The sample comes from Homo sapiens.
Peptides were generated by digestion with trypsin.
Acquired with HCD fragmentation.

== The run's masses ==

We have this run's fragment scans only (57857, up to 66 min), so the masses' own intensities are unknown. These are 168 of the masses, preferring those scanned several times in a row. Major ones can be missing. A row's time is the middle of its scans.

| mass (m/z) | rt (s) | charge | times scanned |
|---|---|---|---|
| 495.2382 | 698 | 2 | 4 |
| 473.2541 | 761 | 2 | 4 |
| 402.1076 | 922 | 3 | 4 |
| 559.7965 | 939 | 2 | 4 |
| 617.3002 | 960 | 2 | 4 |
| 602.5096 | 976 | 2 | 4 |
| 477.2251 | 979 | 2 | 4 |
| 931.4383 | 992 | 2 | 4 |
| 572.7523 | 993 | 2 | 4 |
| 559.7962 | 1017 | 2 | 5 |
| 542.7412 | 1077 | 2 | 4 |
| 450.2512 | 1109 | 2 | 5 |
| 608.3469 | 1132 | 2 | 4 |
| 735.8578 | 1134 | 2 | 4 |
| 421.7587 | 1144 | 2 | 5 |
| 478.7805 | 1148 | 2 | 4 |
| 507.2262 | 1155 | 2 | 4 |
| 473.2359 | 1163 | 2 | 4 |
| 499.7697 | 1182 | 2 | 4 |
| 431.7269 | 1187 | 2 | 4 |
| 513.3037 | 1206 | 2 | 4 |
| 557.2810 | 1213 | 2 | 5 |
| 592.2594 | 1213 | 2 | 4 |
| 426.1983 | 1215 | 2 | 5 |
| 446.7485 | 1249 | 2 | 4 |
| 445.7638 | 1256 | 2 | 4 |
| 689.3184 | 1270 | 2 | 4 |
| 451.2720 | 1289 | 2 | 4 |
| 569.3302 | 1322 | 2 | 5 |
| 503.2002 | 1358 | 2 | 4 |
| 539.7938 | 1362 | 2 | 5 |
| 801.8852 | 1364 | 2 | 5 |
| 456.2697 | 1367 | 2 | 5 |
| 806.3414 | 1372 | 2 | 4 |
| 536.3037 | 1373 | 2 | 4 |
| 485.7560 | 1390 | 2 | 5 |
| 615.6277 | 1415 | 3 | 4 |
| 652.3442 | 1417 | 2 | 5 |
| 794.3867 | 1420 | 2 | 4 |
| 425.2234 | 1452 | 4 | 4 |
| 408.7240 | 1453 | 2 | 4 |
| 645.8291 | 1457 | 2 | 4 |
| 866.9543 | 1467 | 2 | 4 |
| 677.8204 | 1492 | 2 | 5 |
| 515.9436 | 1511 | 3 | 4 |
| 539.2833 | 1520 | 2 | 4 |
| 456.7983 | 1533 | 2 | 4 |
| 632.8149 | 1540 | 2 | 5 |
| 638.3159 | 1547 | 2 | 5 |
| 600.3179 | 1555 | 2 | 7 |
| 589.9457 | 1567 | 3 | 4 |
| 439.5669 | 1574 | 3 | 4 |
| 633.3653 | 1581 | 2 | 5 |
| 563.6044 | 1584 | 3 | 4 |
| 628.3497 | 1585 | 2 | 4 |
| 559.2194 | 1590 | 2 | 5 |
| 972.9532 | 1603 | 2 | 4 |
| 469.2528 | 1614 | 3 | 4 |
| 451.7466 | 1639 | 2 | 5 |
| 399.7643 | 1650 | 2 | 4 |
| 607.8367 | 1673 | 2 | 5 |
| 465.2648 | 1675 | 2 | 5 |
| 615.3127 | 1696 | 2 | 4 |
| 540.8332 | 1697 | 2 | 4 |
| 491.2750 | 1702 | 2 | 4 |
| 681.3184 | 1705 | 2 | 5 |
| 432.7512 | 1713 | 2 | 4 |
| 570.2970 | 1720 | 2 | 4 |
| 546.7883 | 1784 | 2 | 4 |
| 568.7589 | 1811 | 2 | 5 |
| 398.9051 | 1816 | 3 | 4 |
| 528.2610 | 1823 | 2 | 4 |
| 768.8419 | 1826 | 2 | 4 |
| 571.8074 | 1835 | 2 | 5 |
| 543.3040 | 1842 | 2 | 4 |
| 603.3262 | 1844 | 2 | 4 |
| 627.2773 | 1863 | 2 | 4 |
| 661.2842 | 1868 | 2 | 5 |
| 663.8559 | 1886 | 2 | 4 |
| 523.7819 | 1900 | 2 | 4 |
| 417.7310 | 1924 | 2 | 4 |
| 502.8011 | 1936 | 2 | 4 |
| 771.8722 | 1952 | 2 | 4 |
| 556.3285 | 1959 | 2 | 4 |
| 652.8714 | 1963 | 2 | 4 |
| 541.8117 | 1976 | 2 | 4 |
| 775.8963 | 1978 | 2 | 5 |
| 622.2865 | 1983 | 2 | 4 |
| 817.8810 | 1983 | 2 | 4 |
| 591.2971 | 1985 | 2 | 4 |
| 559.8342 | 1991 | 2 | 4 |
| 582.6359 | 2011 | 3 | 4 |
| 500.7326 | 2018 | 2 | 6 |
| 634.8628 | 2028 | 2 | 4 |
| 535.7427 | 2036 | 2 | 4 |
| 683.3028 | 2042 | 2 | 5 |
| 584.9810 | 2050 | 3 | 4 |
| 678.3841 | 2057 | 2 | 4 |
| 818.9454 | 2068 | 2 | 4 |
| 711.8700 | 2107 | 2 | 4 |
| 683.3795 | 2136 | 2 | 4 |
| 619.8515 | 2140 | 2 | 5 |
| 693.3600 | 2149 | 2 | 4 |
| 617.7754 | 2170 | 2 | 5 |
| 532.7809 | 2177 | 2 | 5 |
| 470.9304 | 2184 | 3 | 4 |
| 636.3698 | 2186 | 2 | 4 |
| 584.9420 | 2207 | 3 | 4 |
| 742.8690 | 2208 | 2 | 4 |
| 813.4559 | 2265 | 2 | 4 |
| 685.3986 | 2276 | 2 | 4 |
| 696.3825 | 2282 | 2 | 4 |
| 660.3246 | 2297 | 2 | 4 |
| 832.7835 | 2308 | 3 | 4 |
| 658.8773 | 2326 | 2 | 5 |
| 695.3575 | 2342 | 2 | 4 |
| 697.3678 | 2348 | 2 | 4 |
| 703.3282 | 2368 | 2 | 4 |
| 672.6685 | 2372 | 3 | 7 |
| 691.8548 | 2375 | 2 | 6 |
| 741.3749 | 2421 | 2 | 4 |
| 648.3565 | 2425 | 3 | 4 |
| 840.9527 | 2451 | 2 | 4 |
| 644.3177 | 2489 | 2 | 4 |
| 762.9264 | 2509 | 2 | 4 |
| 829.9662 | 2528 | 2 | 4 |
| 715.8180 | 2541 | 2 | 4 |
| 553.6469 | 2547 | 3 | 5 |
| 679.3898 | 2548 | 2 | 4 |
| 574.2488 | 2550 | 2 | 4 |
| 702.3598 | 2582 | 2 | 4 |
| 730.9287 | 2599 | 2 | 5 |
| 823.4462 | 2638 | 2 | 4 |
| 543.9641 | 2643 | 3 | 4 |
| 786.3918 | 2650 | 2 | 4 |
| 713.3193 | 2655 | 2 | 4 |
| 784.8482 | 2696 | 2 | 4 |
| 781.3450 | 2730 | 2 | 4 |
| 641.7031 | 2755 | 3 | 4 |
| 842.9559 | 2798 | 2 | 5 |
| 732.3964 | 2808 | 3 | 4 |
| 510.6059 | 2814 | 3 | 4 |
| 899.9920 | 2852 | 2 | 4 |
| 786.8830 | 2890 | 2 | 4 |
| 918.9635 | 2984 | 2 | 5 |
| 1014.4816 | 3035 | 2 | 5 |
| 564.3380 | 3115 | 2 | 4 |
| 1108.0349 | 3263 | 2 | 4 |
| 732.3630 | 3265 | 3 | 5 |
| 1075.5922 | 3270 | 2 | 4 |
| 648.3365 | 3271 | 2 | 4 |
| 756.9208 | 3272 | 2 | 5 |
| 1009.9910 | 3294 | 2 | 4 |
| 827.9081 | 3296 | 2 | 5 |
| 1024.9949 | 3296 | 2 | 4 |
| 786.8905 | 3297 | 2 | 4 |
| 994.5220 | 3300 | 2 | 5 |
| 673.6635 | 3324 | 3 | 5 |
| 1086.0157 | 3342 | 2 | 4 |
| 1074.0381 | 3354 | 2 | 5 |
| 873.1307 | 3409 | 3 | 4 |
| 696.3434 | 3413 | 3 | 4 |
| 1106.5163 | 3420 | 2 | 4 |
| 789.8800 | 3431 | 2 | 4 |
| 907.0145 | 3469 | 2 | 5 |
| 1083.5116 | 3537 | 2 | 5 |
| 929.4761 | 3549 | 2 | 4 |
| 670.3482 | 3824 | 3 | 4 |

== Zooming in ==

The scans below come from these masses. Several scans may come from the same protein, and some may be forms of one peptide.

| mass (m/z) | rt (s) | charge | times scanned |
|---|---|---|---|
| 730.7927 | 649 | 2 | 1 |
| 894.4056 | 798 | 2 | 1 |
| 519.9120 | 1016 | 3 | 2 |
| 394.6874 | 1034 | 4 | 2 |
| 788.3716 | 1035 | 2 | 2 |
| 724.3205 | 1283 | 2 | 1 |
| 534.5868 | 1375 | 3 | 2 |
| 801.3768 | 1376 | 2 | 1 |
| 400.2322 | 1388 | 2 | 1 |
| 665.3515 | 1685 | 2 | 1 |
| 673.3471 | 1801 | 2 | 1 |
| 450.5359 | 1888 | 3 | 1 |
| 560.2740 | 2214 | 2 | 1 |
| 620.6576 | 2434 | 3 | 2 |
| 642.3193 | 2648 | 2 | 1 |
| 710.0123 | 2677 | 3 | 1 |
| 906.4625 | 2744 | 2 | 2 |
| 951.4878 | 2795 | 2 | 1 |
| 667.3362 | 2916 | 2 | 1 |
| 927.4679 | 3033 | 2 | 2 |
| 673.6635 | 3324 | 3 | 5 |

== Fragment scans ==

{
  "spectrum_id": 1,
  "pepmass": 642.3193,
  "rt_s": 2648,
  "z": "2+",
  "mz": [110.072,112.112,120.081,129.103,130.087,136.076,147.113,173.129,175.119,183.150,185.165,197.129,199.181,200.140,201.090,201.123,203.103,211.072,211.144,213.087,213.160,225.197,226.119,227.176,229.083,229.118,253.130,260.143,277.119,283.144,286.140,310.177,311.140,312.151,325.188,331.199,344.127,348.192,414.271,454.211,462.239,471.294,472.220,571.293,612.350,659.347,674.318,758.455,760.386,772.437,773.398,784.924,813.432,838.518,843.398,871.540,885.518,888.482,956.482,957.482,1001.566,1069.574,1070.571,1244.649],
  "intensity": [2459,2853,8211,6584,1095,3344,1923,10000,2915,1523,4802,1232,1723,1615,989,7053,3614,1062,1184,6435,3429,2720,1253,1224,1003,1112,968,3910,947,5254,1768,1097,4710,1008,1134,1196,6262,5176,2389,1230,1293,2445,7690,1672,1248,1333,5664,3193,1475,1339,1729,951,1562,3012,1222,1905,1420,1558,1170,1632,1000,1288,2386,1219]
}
Interpretation: SIFYVPDMKPS [secure]
Marked peaks: 120.08 = immonium F, 136.08 = immonium Y, 173.13 = a2, 201.12 = b2, 203.10 = y2, 331.20 = y3, 344.13 = internal PDM, 348.19 = b3, 462.24 = y4, 472.22 = internal PDMK, 674.32 = y6

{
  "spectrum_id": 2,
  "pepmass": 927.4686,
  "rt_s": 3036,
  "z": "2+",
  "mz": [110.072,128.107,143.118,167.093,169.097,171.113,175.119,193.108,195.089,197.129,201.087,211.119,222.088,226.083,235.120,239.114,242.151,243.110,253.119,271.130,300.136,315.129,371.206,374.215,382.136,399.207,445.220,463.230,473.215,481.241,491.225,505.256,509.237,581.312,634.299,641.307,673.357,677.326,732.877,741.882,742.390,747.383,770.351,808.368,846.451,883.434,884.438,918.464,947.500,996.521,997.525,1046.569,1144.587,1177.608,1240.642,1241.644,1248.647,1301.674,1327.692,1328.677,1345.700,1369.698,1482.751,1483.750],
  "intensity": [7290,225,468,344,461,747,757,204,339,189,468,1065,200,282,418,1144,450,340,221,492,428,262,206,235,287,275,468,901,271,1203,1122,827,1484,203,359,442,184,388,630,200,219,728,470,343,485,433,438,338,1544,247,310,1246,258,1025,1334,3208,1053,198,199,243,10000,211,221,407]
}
Interpretation: [+42.0106]-LDTHPAMVTVLEMGAAR [probable]
Marked peaks: 110.07 = immonium H, 128.11 = a1, 169.10 = internal PA, 175.12 = y1, 211.12 = internal TH-CO, 235.12 = internal HP, 239.11 = internal TH, 253.12 = b2-H2O, 271.13 = b2, 300.14 = internal PAM, 374.22 = y4, 399.21 = internal PAMV, 445.22 = b8-H2O^2, 481.24 = a4, 491.23 = b4-H2O, 505.26 = y5, 509.24 = b4, 634.30 = y6, 673.36 = y13^2, 677.33 = b6, 732.88 = y14-H2O^2, 741.88 = y14^2, 742.39 = y14^2 13C, 747.38 = y7, 808.37 = b7, 846.45 = y8, 918.46 = precursor-H2O^2, 947.50 = y9, 1046.57 = y10, 1177.61 = y11, 1248.65 = y12, 1327.69 = y13-H2O, 1328.68 = y13-NH3, 1345.70 = y13, 1482.75 = y14

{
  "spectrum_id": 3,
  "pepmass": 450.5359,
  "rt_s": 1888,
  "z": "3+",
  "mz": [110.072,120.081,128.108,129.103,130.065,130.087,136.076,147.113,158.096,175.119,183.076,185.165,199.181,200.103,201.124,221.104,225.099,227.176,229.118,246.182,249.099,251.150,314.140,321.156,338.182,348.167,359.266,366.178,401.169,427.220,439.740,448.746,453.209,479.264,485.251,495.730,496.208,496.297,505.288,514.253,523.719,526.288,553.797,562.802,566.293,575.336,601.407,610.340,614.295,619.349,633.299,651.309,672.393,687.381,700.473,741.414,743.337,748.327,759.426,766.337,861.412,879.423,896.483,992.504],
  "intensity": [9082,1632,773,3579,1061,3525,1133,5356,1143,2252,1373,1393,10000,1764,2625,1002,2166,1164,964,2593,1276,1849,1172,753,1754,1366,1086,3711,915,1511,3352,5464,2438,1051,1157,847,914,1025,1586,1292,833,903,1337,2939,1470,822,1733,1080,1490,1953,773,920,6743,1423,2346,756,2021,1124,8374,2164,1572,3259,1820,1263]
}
Interpretation: [+26.0157]-EWQHEEFYR [uncertain]
Marked peaks: 110.07 = immonium H, 120.08 = immonium F, 136.08 = immonium Y, 175.12 = y1, 321.16 = y2-NH3, 338.18 = y2, 485.25 = y3, 495.73 = y7-H2O^2, 614.30 = y4, 743.34 = y5

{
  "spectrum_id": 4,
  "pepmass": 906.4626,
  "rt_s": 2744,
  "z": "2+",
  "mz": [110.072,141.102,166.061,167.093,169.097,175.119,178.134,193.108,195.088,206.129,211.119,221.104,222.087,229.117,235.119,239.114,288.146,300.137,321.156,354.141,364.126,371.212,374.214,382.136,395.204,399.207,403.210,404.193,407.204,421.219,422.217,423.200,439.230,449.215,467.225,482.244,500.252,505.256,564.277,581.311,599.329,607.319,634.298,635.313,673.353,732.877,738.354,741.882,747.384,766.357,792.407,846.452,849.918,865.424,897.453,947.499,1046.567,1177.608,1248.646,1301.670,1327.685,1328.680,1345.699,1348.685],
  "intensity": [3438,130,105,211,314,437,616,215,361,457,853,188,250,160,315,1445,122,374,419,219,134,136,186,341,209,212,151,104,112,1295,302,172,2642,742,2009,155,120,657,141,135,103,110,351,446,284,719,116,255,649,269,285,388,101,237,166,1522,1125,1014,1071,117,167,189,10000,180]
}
Against scan 2, the neutral mass is about 42.01 Da lighter. Shared peaks include that scan's y8, y9, y10, y11, y12, y13, y13^2 and y14^2. Moved by the same mass: scan 2's b2 to 229.12, b4 to 467.23, b6 to 635.31, b7 to 766.36.
Interpretation: LDTHPAMVTVLEMGAAR [secure]
Marked peaks: 110.07 = immonium H, 141.10 = internal PA-CO, 169.10 = internal PA, 175.12 = y1, 211.12 = internal TH-CO, 221.10 = internal TH-H2O, 229.12 = b2, 235.12 = internal HP, 239.11 = internal TH, 300.14 = internal PAM, 354.14 = internal DTH, 374.21 = y4, 399.21 = internal PAMV, 407.20 = internal THPA, 439.23 = a4, 449.22 = b4-H2O, 467.23 = b4, 500.25 = internal PAMVT, 505.26 = y5, 564.28 = b5, 607.32 = a6, 634.30 = y6, 635.31 = b6, 673.35 = y13^2, 732.88 = y14-H2O^2, 741.88 = y14^2, 747.38 = y7, 766.36 = b7, 792.41 = y15^2, 846.45 = y8, 849.92 = y16^2, 865.42 = b8, 897.45 = precursor-H2O^2, 947.50 = y9, 1046.57 = y10, 1177.61 = y11, 1248.65 = y12, 1327.69 = y13-H2O, 1328.68 = y13-NH3, 1345.70 = y13

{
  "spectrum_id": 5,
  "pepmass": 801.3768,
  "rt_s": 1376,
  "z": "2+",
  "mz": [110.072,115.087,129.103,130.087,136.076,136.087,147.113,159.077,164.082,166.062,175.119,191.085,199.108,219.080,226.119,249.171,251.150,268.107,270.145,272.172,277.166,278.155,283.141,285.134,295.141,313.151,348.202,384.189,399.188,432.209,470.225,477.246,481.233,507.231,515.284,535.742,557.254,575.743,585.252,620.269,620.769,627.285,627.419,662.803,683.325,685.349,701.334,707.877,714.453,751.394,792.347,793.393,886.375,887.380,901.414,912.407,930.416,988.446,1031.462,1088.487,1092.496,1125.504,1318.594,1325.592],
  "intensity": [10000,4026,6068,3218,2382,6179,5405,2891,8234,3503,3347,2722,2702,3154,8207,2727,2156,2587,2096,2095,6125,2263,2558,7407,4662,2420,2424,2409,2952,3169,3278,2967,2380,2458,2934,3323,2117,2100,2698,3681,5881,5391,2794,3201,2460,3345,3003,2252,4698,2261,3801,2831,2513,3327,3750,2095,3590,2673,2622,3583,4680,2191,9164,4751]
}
Interpretation: [+26.0157]-HLAEHSPYYEAMK [favoured]
Marked peaks: 110.07 = immonium H, 129.10 = y1-H2O, 130.09 = y1-NH3, 136.08 = immonium Y, 136.09 = a1, 147.11 = y1, 164.08 = b1, 249.17 = a2, 277.17 = b2, 278.16 = y2, 348.20 = b3, 477.25 = b4, 481.23 = b8^2, 627.29 = b10^2, 662.80 = b11^2, 683.33 = b6-H2O, 701.33 = b6, 901.41 = y7, 988.45 = y8, 1125.50 = y9, 1325.59 = y11

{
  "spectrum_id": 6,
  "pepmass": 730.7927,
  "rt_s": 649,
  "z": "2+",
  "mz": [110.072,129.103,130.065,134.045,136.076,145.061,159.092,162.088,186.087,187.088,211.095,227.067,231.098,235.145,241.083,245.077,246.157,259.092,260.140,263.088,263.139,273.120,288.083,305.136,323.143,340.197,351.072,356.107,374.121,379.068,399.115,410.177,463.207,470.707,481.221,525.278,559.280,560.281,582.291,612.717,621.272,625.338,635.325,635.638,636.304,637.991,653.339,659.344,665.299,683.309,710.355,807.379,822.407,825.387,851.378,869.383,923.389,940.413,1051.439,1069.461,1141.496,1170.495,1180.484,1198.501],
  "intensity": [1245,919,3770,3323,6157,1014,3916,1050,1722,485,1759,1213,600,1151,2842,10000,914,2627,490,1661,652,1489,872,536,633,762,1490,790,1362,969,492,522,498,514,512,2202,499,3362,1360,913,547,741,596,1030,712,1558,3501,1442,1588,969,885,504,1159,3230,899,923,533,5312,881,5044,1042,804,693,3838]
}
Interpretation: [+26.0157]-KGQGGAGAGDDEEED [outside chance]
Marked peaks: 134.05 = y1, 186.09 = internal GQ, 231.10 = internal EE-CO, 241.08 = internal EE-H2O, 245.08 = y2-H2O, 259.09 = internal EE, 263.09 = y2, 288.08 = internal GDD, 340.20 = b3, 374.12 = y3-H2O, 470.71 = b11^2, 525.28 = b6, 582.29 = b7, 625.34 = a8, 635.33 = b8-H2O, 636.30 = b8-NH3, 653.34 = b8, 710.36 = b9, 807.38 = b10-H2O, 825.39 = b10, 923.39 = b11-NH3, 940.41 = b11, 1051.44 = b12-H2O, 1069.46 = b12, 1180.48 = b13-H2O, 1198.50 = b13

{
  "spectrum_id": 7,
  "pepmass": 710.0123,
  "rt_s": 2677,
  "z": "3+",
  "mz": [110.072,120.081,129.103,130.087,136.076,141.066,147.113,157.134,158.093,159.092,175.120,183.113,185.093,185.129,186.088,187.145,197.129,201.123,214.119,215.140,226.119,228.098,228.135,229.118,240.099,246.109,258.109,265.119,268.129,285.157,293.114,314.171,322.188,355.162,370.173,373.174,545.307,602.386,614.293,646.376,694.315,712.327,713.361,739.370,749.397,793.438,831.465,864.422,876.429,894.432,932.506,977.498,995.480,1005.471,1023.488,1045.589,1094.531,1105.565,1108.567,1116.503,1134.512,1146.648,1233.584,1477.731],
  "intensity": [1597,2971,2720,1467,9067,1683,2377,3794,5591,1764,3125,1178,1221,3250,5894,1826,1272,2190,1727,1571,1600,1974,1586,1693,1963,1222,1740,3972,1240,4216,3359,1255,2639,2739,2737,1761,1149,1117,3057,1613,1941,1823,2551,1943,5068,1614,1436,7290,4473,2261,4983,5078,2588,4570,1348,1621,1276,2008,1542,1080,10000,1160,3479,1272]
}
Interpretation: YESSALPSGQLTS[-18.0106]LSEYASR [outside chance]; or YESSALPSGQLTSLSEYAS[-18.0106]R [outside chance]; or YESSALPSGQLTSLS[-18.0106]EYASR [outside chance]
Marked peaks (first sequence): 136.08 = immonium Y, 158.09 = y1-NH3, 175.12 = y1, 228.10 = internal SSA-H2O, 246.11 = internal SSA, 265.12 = a2, 293.11 = b2, 370.17 = internal PSGQ, 694.32 = y6-H2O, 712.33 = y6, 739.37 = y14^2, 876.43 = y8-H2O, 894.43 = y8, 995.48 = y9, 1108.57 = y10, 1477.73 = y14

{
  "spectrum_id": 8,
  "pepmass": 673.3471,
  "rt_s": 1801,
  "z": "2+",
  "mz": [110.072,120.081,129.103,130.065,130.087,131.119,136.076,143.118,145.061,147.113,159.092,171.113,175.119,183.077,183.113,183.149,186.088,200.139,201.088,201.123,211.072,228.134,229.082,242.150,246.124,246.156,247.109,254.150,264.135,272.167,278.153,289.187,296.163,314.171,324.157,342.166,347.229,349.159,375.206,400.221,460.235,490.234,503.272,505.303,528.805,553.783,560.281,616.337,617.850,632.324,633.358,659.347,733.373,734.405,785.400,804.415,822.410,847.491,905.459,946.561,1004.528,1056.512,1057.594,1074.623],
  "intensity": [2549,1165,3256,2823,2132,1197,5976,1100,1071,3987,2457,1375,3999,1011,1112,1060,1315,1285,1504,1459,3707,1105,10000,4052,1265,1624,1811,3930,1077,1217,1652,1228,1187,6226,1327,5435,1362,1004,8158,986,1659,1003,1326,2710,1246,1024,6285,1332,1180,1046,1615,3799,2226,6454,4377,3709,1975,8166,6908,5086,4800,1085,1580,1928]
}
Interpretation: [+42.0106]-EGIVTATEQEVK [favoured]
Marked peaks: 129.10 = y1-H2O, 130.09 = y1-NH3, 147.11 = y1, 201.09 = a2, 211.07 = b2-H2O, 229.08 = b2, 314.17 = a3, 324.16 = b3-H2O, 342.17 = b3, 632.32 = y5, 733.37 = y6, 804.42 = y7, 905.46 = y8, 1004.53 = y9

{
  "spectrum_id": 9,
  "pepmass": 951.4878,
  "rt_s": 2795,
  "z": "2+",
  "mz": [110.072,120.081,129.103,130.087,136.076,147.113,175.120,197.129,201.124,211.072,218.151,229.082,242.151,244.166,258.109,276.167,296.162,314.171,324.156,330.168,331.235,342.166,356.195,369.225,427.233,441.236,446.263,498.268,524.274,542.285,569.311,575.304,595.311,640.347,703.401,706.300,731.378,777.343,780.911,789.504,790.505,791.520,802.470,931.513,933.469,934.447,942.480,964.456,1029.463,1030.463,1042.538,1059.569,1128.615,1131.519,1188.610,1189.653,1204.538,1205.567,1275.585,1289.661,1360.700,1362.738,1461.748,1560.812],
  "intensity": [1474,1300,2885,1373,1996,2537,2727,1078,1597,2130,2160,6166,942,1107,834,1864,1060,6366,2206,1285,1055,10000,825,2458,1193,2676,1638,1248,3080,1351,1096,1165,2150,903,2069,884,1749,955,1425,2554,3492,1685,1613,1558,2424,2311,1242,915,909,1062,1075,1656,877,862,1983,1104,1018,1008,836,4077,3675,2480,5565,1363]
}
Interpretation: [+42.0106]-EGIVTATEQEVKEDIAK [probable]
Marked peaks: 129.10 = y1-H2O, 130.09 = y1-NH3, 147.11 = y1, 201.12 = y2-NH3, 211.07 = b2-H2O, 218.15 = y2, 229.08 = b2, 258.11 = internal EQ, 314.17 = a3, 324.16 = b3-H2O, 331.24 = y3, 342.17 = b3, 441.24 = b4, 446.26 = y4, 524.27 = b5-H2O, 542.29 = b5, 575.30 = y5, 595.31 = b6-H2O, 703.40 = y6, 731.38 = y13^2, 780.91 = y14^2, 802.47 = y7, 931.51 = y8, 942.48 = precursor-H2O^2, 1042.54 = y9-NH3, 1059.57 = y9, 1188.61 = y10, 1289.66 = y11, 1360.70 = y12, 1461.75 = y13, 1560.81 = y14

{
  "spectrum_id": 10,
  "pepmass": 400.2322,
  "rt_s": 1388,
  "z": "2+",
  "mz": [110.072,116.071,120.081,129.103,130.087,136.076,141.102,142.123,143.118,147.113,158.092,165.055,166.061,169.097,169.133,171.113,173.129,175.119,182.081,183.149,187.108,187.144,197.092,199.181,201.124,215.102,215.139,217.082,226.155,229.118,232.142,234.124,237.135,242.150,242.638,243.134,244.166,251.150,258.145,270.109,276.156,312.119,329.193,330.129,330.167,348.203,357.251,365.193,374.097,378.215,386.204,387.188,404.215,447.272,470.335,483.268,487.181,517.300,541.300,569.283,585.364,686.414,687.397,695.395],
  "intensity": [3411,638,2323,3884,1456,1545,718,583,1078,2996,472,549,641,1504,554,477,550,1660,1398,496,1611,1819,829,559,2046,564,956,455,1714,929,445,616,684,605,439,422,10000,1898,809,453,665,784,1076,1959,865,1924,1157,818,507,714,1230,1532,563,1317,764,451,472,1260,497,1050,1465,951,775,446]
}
Interpretation: [+42.0106]-ATDILPK [probable]
Marked peaks: 129.10 = y1-H2O, 130.09 = y1-NH3, 147.11 = y1, 187.11 = a2, 197.09 = b2-H2O, 215.10 = b2, 226.16 = y2-H2O, 244.17 = y2, 312.12 = b3-H2O, 330.13 = b3, 330.17 = internal TDI, 357.25 = y3, 470.34 = y4, 585.36 = y5, 686.41 = y6

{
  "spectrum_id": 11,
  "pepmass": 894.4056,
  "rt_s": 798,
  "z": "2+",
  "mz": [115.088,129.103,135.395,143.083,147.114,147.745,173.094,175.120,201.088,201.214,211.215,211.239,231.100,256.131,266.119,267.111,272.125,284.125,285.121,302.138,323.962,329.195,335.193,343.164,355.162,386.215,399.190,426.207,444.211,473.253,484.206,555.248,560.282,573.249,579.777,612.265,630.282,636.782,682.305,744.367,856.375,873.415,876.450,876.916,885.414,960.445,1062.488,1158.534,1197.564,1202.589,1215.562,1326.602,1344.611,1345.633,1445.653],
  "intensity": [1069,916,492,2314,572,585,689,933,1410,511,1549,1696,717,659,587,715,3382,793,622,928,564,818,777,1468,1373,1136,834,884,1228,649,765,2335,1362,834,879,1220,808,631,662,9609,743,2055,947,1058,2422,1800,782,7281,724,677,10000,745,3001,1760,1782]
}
Interpretation: AAEATEGPTSEPSSSGPGR [secure]
Marked peaks: 115.09 = a2, 143.08 = b2, 173.09 = internal AT, 175.12 = y1, 201.09 = internal AE, 231.10 = internal TE, 256.13 = internal GPT, 272.13 = b3, 284.13 = internal EGP, 302.14 = internal EAT, 329.20 = y3, 343.16 = b4, 386.22 = y4, 426.21 = b5-H2O, 444.21 = b5, 473.25 = y5, 555.25 = b6-H2O, 560.28 = y6, 573.25 = b6, 579.78 = y12^2, 612.27 = b7-H2O, 630.28 = b7, 744.37 = y8, 856.38 = y9-NH3, 873.42 = y9, 885.41 = precursor-H2O^2, 960.45 = y10, 1158.53 = y12, 1197.56 = y13-H2O, 1215.56 = y13, 1326.60 = y14-H2O, 1344.61 = y14, 1445.65 = y15

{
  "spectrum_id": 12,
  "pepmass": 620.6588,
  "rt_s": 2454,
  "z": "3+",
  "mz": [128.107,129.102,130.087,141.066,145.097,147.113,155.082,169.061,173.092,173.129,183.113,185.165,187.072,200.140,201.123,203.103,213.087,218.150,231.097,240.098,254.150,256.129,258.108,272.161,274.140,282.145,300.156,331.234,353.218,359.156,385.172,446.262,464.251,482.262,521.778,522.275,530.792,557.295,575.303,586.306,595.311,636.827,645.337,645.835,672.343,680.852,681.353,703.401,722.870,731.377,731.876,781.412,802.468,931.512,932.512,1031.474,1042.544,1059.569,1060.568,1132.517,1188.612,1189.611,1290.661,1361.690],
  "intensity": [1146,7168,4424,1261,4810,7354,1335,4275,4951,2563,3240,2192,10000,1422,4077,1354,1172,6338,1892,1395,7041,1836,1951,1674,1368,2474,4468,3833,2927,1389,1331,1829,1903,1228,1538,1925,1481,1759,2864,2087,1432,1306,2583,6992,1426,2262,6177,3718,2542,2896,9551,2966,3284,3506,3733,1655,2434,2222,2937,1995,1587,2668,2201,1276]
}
Compared with scan 9, the neutral mass is about 42.01 Da lighter. The peaks in common include that scan's y4, y5, y6, y7, y8, y9, y10 and y13^2. Shifted by that mass: scan 9's b2 to 187.07, b3 to 300.16.
Interpretation: EGIVTATEQEVKEDIAK [secure]
Marked peaks: 129.10 = y1-H2O, 130.09 = y1-NH3, 145.10 = internal TA-CO, 147.11 = y1, 155.08 = internal TA-H2O, 169.06 = b2-H2O, 173.09 = internal TA, 187.07 = b2, 200.14 = y2-H2O, 201.12 = y2-NH3, 203.10 = internal TE-CO, 213.09 = internal TE-H2O, 218.15 = y2, 231.10 = internal TE, 240.10 = internal EQ-H2O, 256.13 = internal TAT-H2O, 258.11 = internal EQ, 272.16 = a3, 274.14 = internal TAT, 282.15 = b3-H2O, 300.16 = b3, 331.23 = y3, 359.16 = internal TEQ, 446.26 = y4, 482.26 = b5-H2O, 521.78 = y9-NH3^2, 522.28 = y9-NH3^2 13C, 557.30 = y5-H2O, 575.30 = y5, 645.34 = y11^2, 680.85 = y12^2, 703.40 = y6, 722.87 = y13-NH3^2, 731.38 = y13^2, 802.47 = y7, 931.51 = y8, 932.51 = y8 13C, 1042.54 = y9-NH3, 1059.57 = y9, 1060.57 = y9 13C, 1188.61 = y10

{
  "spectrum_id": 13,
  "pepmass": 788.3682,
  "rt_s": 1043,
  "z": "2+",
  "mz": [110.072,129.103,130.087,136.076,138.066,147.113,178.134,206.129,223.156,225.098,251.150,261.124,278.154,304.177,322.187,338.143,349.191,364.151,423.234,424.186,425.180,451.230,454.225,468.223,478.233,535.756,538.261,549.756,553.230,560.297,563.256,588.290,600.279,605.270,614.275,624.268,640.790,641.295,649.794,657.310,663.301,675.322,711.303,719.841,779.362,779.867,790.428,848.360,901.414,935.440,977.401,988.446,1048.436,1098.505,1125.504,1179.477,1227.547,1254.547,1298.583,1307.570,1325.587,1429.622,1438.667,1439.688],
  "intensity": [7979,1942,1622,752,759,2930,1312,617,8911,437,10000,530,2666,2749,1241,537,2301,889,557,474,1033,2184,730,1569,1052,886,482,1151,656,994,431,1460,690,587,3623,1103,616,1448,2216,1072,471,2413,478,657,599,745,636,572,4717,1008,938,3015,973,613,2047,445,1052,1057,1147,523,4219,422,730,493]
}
Interpretation: HLAEHSPYYEAMK [secure]
Marked peaks: 110.07 = immonium H, 129.10 = y1-H2O, 130.09 = y1-NH3, 136.08 = immonium Y, 147.11 = y1, 223.16 = a2, 225.10 = internal HS, 251.15 = b2, 261.12 = y2-NH3, 278.15 = y2, 304.18 = b3-H2O, 322.19 = b3, 349.19 = y3, 364.15 = internal YEA, 423.23 = a4, 424.19 = internal PYY, 425.18 = internal AEHS, 451.23 = b4, 468.22 = b8^2, 478.23 = y4, 549.76 = b9^2, 553.23 = internal PYYE, 560.30 = a5, 563.26 = y9^2, 588.29 = b5, 605.27 = b10-H2O^2, 614.28 = b10^2, 624.27 = y5-NH3, 640.79 = b11-H2O^2, 641.30 = y5, 649.79 = b11^2, 657.31 = b6-H2O, 663.30 = y11^2, 675.32 = b6, 719.84 = y12^2, 779.36 = precursor-H2O^2, 779.87 = precursor-H2O^2 13C, 901.41 = y7, 935.44 = b8, 988.45 = y8, 1098.51 = b9, 1125.50 = y9, 1227.55 = b10, 1254.55 = y10, 1298.58 = b11, 1307.57 = y11-H2O, 1325.59 = y11, 1429.62 = b12, 1438.67 = y12

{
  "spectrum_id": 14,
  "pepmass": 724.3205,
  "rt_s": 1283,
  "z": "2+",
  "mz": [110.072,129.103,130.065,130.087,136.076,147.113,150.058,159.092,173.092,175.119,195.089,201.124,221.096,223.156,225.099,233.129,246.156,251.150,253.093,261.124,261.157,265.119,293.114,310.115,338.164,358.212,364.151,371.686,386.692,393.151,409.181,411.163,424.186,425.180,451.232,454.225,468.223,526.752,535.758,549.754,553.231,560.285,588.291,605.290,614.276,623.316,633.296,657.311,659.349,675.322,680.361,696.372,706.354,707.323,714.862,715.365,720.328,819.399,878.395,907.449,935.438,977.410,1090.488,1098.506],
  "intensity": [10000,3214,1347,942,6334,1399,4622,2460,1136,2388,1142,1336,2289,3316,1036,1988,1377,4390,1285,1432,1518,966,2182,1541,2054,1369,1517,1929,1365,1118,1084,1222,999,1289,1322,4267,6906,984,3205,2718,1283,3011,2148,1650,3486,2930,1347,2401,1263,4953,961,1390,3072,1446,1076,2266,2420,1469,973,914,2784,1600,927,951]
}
Against scan 13, this peptide measures about 128.10 Da lighter. Shared peaks include that scan's b4, b5, b6, b8, b8^2, b9, b9^2 and b10^2. Shifted by that mass: that scan's y2 to 150.06 (y1 here), y3 to 221.10 (y2 here).
Interpretation: HLAEHSPYYEAM [secure]
Marked peaks: 110.07 = immonium H, 136.08 = immonium Y, 150.06 = y1, 221.10 = y2, 223.16 = a2, 225.10 = internal HS, 233.13 = internal PY-CO, 251.15 = b2, 261.12 = internal PY, 265.12 = internal YE-CO, 293.11 = internal YE, 338.16 = b6^2, 364.15 = internal YEA, 386.69 = b7^2, 424.19 = internal PYY, 425.18 = internal AEHS, 451.23 = b4, 468.22 = b8^2, 549.75 = b9^2, 553.23 = internal PYYE, 588.29 = b5, 614.28 = b10^2, 657.31 = b6-H2O, 675.32 = b6, 907.45 = a8, 935.44 = b8, 1098.51 = b9

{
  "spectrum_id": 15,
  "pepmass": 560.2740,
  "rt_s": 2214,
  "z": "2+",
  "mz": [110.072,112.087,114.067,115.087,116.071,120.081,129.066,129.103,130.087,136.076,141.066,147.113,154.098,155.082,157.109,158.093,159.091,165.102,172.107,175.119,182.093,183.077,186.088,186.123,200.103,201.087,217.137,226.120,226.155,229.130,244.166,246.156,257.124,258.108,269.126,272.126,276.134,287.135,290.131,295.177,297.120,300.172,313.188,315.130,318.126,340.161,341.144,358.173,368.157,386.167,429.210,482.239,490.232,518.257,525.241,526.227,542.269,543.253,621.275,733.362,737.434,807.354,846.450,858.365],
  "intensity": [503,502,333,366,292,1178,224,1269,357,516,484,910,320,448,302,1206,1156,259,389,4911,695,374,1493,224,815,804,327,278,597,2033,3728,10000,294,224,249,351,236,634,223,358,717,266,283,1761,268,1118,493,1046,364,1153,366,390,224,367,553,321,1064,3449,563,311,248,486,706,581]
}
Interpretation: QAIWMMDPK [secure]
Marked peaks: 129.10 = y1-H2O, 130.09 = y1-NH3, 147.11 = y1, 159.09 = immonium W, 172.11 = a2, 182.09 = b2-H2O, 183.08 = b2-NH3, 200.10 = b2, 226.16 = y2-H2O, 244.17 = y2, 295.18 = b3-H2O, 313.19 = b3, 482.24 = b4-NH3, 490.23 = y4, 621.28 = y5, 807.35 = y6, 858.37 = b7-H2O

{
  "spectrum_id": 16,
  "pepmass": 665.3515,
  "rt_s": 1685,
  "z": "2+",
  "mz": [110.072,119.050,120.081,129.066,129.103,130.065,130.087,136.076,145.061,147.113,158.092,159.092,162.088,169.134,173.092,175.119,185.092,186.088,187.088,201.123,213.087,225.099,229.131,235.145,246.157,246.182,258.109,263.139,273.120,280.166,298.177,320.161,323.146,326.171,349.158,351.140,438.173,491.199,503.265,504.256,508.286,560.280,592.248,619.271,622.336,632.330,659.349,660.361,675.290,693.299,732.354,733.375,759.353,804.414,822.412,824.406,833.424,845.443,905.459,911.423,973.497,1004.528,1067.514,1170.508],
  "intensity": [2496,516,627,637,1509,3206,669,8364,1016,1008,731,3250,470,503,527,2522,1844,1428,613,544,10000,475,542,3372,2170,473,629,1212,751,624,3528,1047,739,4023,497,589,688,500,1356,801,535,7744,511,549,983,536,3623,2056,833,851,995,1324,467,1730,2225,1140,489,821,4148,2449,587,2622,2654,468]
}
Interpretation: [+26.0157]-EGIVTATEQEVK [probable]
Marked peaks: 129.10 = y1-H2O, 130.09 = y1-NH3, 147.11 = y1, 185.09 = a2, 213.09 = b2, 246.18 = y2, 298.18 = a3, 326.17 = b3, 632.33 = y5, 733.38 = y6, 804.41 = y7, 905.46 = y8, 1004.53 = y9

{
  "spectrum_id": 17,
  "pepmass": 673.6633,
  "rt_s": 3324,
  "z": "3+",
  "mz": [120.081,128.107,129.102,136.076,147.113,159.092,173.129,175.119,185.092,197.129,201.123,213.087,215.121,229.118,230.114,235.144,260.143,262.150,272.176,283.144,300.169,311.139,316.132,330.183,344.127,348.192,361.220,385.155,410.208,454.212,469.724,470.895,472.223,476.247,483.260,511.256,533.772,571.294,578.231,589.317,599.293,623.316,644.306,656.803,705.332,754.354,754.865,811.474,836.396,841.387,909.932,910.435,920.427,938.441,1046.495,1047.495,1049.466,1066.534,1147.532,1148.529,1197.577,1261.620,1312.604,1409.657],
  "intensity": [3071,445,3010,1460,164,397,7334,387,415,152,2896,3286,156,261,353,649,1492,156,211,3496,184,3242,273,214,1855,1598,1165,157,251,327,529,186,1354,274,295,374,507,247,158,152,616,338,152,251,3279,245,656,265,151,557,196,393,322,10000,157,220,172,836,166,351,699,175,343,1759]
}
Relative to scan 1, the neutral mass is about 735.34 Da heavier. Recurring here: that scan's b2 and b3. Moved by the same mass: that scan's y2 to 938.44 (y8 here), y3 to 1066.53 (y9 here), y4 to 1197.58 (y10 here), y6 to 1409.66 (y12 here).
Interpretation: SIFYVPDMKPSMFDVSR [secure]
Marked peaks: 120.08 = immonium F, 136.08 = immonium Y, 173.13 = a2, 175.12 = y1, 185.09 = internal PS, 197.13 = internal VP, 201.12 = b2, 213.09 = internal PD, 230.11 = y4-NH3^2, 260.14 = internal MK, 262.15 = y2, 283.14 = internal FY-CO, 311.14 = internal FY, 316.13 = internal PSM, 330.18 = b3-H2O, 344.13 = internal PDM, 348.19 = b3, 361.22 = y3, 410.21 = internal FYV, 469.72 = y8^2, 472.22 = internal PDMK, 476.25 = y4, 483.26 = a4, 511.26 = b4, 533.77 = y9^2, 578.23 = internal PSMFD, 599.29 = y10^2, 623.32 = y5, 656.80 = y11^2, 705.33 = y12^2, 754.35 = y6, 754.87 = y13^2, 836.40 = y14^2, 841.39 = y7, 909.93 = y15^2, 910.44 = y15^2 13C, 920.43 = y8-H2O, 938.44 = y8, 1066.53 = y9, 1197.58 = y10, 1312.60 = y11, 1409.66 = y12

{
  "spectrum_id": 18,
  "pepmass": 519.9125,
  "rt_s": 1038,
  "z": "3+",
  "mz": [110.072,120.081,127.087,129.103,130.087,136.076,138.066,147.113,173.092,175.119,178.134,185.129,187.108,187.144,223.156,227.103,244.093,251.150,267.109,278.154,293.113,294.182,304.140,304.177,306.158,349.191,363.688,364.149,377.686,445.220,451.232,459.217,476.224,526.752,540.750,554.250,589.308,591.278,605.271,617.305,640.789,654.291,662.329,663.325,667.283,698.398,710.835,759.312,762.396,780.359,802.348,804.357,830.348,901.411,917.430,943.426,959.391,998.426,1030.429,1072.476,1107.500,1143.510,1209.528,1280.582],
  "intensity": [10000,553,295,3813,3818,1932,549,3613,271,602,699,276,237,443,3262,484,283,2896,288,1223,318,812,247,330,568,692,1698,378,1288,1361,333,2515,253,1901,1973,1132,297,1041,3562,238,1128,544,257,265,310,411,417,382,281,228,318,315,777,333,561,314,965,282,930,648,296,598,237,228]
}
Relative to scan 13, the neutral mass is about 18.01 Da lighter. The peaks in common include that scan's b2, b4, y1, y2, y3 and y7. Shifted by that mass, divided by the ion's charge: that scan's b8 to 917.43, b8^2 to 459.22, b9^2 to 540.75, b10 to 1209.53, b10^2 to 605.27.
Interpretation: HLAEHS[-18.0106]PYYEAMK [probable]
Marked peaks: 110.07 = immonium H, 129.10 = y1-H2O, 130.09 = y1-NH3, 136.08 = immonium Y, 147.11 = y1, 185.13 = internal LA, 223.16 = a2, 251.15 = b2, 267.11 = internal EH, 278.15 = y2, 293.11 = internal YE, 304.14 = internal HS[-18.0106]P, 304.18 = b3-H2O, 349.19 = y3, 364.15 = internal YEA, 377.69 = b7^2, 451.23 = b4, 459.22 = b8^2, 540.75 = b9^2, 554.25 = y9^2, 605.27 = b10^2, 640.79 = b11^2, 654.29 = y11^2, 710.84 = y12^2, 804.36 = y6, 901.41 = y7, 917.43 = b8, 1107.50 = y9, 1209.53 = b10, 1280.58 = b11

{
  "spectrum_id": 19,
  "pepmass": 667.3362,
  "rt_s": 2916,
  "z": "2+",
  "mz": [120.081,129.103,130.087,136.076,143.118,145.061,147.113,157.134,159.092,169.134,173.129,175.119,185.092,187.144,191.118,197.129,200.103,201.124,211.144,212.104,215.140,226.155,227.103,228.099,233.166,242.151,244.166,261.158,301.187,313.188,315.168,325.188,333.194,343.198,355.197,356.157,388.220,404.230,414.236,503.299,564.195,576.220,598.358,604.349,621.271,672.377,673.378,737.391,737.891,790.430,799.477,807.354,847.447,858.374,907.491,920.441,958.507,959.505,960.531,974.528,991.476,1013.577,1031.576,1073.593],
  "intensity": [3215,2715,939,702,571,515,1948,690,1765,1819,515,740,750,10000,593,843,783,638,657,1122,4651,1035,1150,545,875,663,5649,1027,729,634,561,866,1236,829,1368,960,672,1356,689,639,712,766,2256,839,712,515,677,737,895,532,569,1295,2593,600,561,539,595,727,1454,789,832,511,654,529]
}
Against scan 15, the neutral mass is about 214.12 Da heavier. The peaks in common include scan 15's y1, y2, y5 and y6. Shifted by that mass: scan 15's b2 to 414.24 (b4 here).
Interpretation: TLQAIWMMDPK [secure]
Marked peaks: 129.10 = y1-H2O, 130.09 = y1-NH3, 147.11 = y1, 159.09 = immonium W, 187.14 = a2, 197.13 = b2-H2O, 200.10 = internal QA, 215.14 = b2, 226.16 = y2-H2O, 242.15 = internal LQ, 244.17 = y2, 313.19 = internal LQA, 325.19 = b3-H2O, 343.20 = b3, 414.24 = b4, 564.20 = internal WMMD, 621.27 = y5, 807.35 = y6, 920.44 = y7, 991.48 = y8

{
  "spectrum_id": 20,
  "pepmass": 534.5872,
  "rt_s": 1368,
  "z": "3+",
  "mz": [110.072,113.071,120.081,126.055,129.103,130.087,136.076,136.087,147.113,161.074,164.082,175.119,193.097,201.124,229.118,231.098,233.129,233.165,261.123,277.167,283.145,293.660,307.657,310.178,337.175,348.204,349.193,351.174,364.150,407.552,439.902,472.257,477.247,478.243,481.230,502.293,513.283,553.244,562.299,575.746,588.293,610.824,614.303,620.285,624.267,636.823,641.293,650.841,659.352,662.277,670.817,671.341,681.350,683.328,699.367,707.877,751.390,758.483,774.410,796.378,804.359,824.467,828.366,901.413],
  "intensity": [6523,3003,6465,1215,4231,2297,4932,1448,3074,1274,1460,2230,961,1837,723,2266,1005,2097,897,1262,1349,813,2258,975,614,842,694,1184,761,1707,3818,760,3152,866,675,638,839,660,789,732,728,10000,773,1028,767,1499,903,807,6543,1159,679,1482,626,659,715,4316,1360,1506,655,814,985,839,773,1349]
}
Relative to scan 13, the neutral mass is about 26.02 Da heavier. Recurring here: scan 13's y1, y3, y5 and y7. Moved by the same mass, divided by the ion's charge: that scan's b2 to 277.17, b3 to 348.20, b4 to 477.25, b5 to 614.30, b8^2 to 481.23.
Interpretation: [+26.0157]-HLAEHSPYYEAMK [probable]
Marked peaks: 110.07 = immonium H, 129.10 = y1-H2O, 130.09 = y1-NH3, 136.08 = immonium Y, 136.09 = a1, 147.11 = y1, 164.08 = b1, 261.12 = y2-NH3, 277.17 = b2, 307.66 = b5^2, 348.20 = b3, 349.19 = y3, 351.17 = b6^2, 364.15 = internal YEA, 477.25 = b4, 481.23 = b8^2, 614.30 = b5, 624.27 = y5-NH3, 641.29 = y5, 683.33 = b6-H2O, 804.36 = y6, 901.41 = y7

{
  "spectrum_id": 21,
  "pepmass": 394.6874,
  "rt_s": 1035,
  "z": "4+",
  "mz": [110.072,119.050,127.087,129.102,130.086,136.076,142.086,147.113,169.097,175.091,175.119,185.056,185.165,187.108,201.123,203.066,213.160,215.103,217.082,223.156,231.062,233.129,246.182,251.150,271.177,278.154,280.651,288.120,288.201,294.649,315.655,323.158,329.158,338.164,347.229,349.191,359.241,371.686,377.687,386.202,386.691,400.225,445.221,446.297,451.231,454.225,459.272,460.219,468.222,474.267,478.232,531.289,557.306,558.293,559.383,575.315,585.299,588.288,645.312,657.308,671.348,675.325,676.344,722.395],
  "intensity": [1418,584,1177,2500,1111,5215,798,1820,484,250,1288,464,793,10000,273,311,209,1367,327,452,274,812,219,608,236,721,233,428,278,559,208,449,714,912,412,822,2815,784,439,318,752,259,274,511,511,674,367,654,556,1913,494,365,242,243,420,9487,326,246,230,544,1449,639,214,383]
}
The same neutral mass as scan 13, at another charge and at about the same time. Recurring here: scan 13's b4, b5, b6, b8^2, y1, y2, y3 and y4.
Interpretation: HLAEHSPYYEAMK [secure]
Marked peaks: 110.07 = immonium H, 129.10 = y1-H2O, 130.09 = y1-NH3, 136.08 = immonium Y, 147.11 = y1, 223.16 = a2, 251.15 = b2, 278.15 = y2, 294.65 = b5^2, 329.16 = b6-H2O^2, 338.16 = b6^2, 349.19 = y3, 377.69 = b7-H2O^2, 386.69 = b7^2, 451.23 = b4, 460.22 = y4-H2O, 468.22 = b8^2, 478.23 = y4, 588.29 = b5, 657.31 = b6-H2O, 675.33 = b6

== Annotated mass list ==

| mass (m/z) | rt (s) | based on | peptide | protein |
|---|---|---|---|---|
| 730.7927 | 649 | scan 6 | [+26.0157]-KGQGGAGAGDDEEED (only a guess) | RPS9, if the peptide is right |
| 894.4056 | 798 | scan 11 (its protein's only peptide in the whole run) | AAEATEGPTSEPSSSGPGR | AMER1 (rests on one peptide) |
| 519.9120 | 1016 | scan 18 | HLAEHS[-18.0106]PYYEAMK | TRAP1 |
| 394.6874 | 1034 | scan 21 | HLAEHSPYYEAMK | TRAP1 |
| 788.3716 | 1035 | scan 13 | HLAEHSPYYEAMK | TRAP1 |
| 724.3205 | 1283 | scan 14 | HLAEHSPYYEAM | TRAP1 |
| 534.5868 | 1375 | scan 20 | [+26.0157]-HLAEHSPYYEAMK | TRAP1 |
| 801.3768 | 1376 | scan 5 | [+26.0157]-HLAEHSPYYEAMK (uncertain) | TRAP1, if the peptide is right |
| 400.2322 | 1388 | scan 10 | [+42.0106]-ATDILPK | TRAP1 |
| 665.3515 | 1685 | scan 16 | [+26.0157]-EGIVTATEQEVK | TRAP1 |
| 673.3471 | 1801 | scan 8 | [+42.0106]-EGIVTATEQEVK (uncertain) | TRAP1, if the peptide is right |
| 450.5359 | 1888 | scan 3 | [+26.0157]-EWQHEEFYR (uncertain) | TRAP1, if the peptide is right |
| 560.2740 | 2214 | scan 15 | QAIWMMDPK | TRAP1 |
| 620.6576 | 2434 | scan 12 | EGIVTATEQEVKEDIAK | TRAP1 |
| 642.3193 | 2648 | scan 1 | SIFYVPDMKPS | TRAP1 |
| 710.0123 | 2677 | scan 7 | YESSALPSGQLTS[-18.0106]LSEYASR (only a guess) | TRAP1, if the peptide is right |
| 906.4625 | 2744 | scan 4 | LDTHPAMVTVLEMGAAR | TRAP1 |
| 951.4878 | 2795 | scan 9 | [+42.0106]-EGIVTATEQEVKEDIAK | TRAP1 |
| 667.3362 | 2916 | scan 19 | TLQAIWMMDPK | TRAP1 |
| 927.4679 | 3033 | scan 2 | [+42.0106]-LDTHPAMVTVLEMGAAR | TRAP1 |
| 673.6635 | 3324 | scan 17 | SIFYVPDMKPSMFDVSR | TRAP1 |

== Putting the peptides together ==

- Scans 1, 2, 4, 9, 10, 12, 13, 14, 15, 16, 17, 18, 19, 20 and 21: 10 peptides of Heat shock protein 75 kDa, mitochondrial (TRAP1, Q12931). These scans cover residues 294-304, 341-357, 376-382, 450-466, 506-518 and 603-619 of its 704 residues. Scans 3, 5, 7 and 8 may belong here too.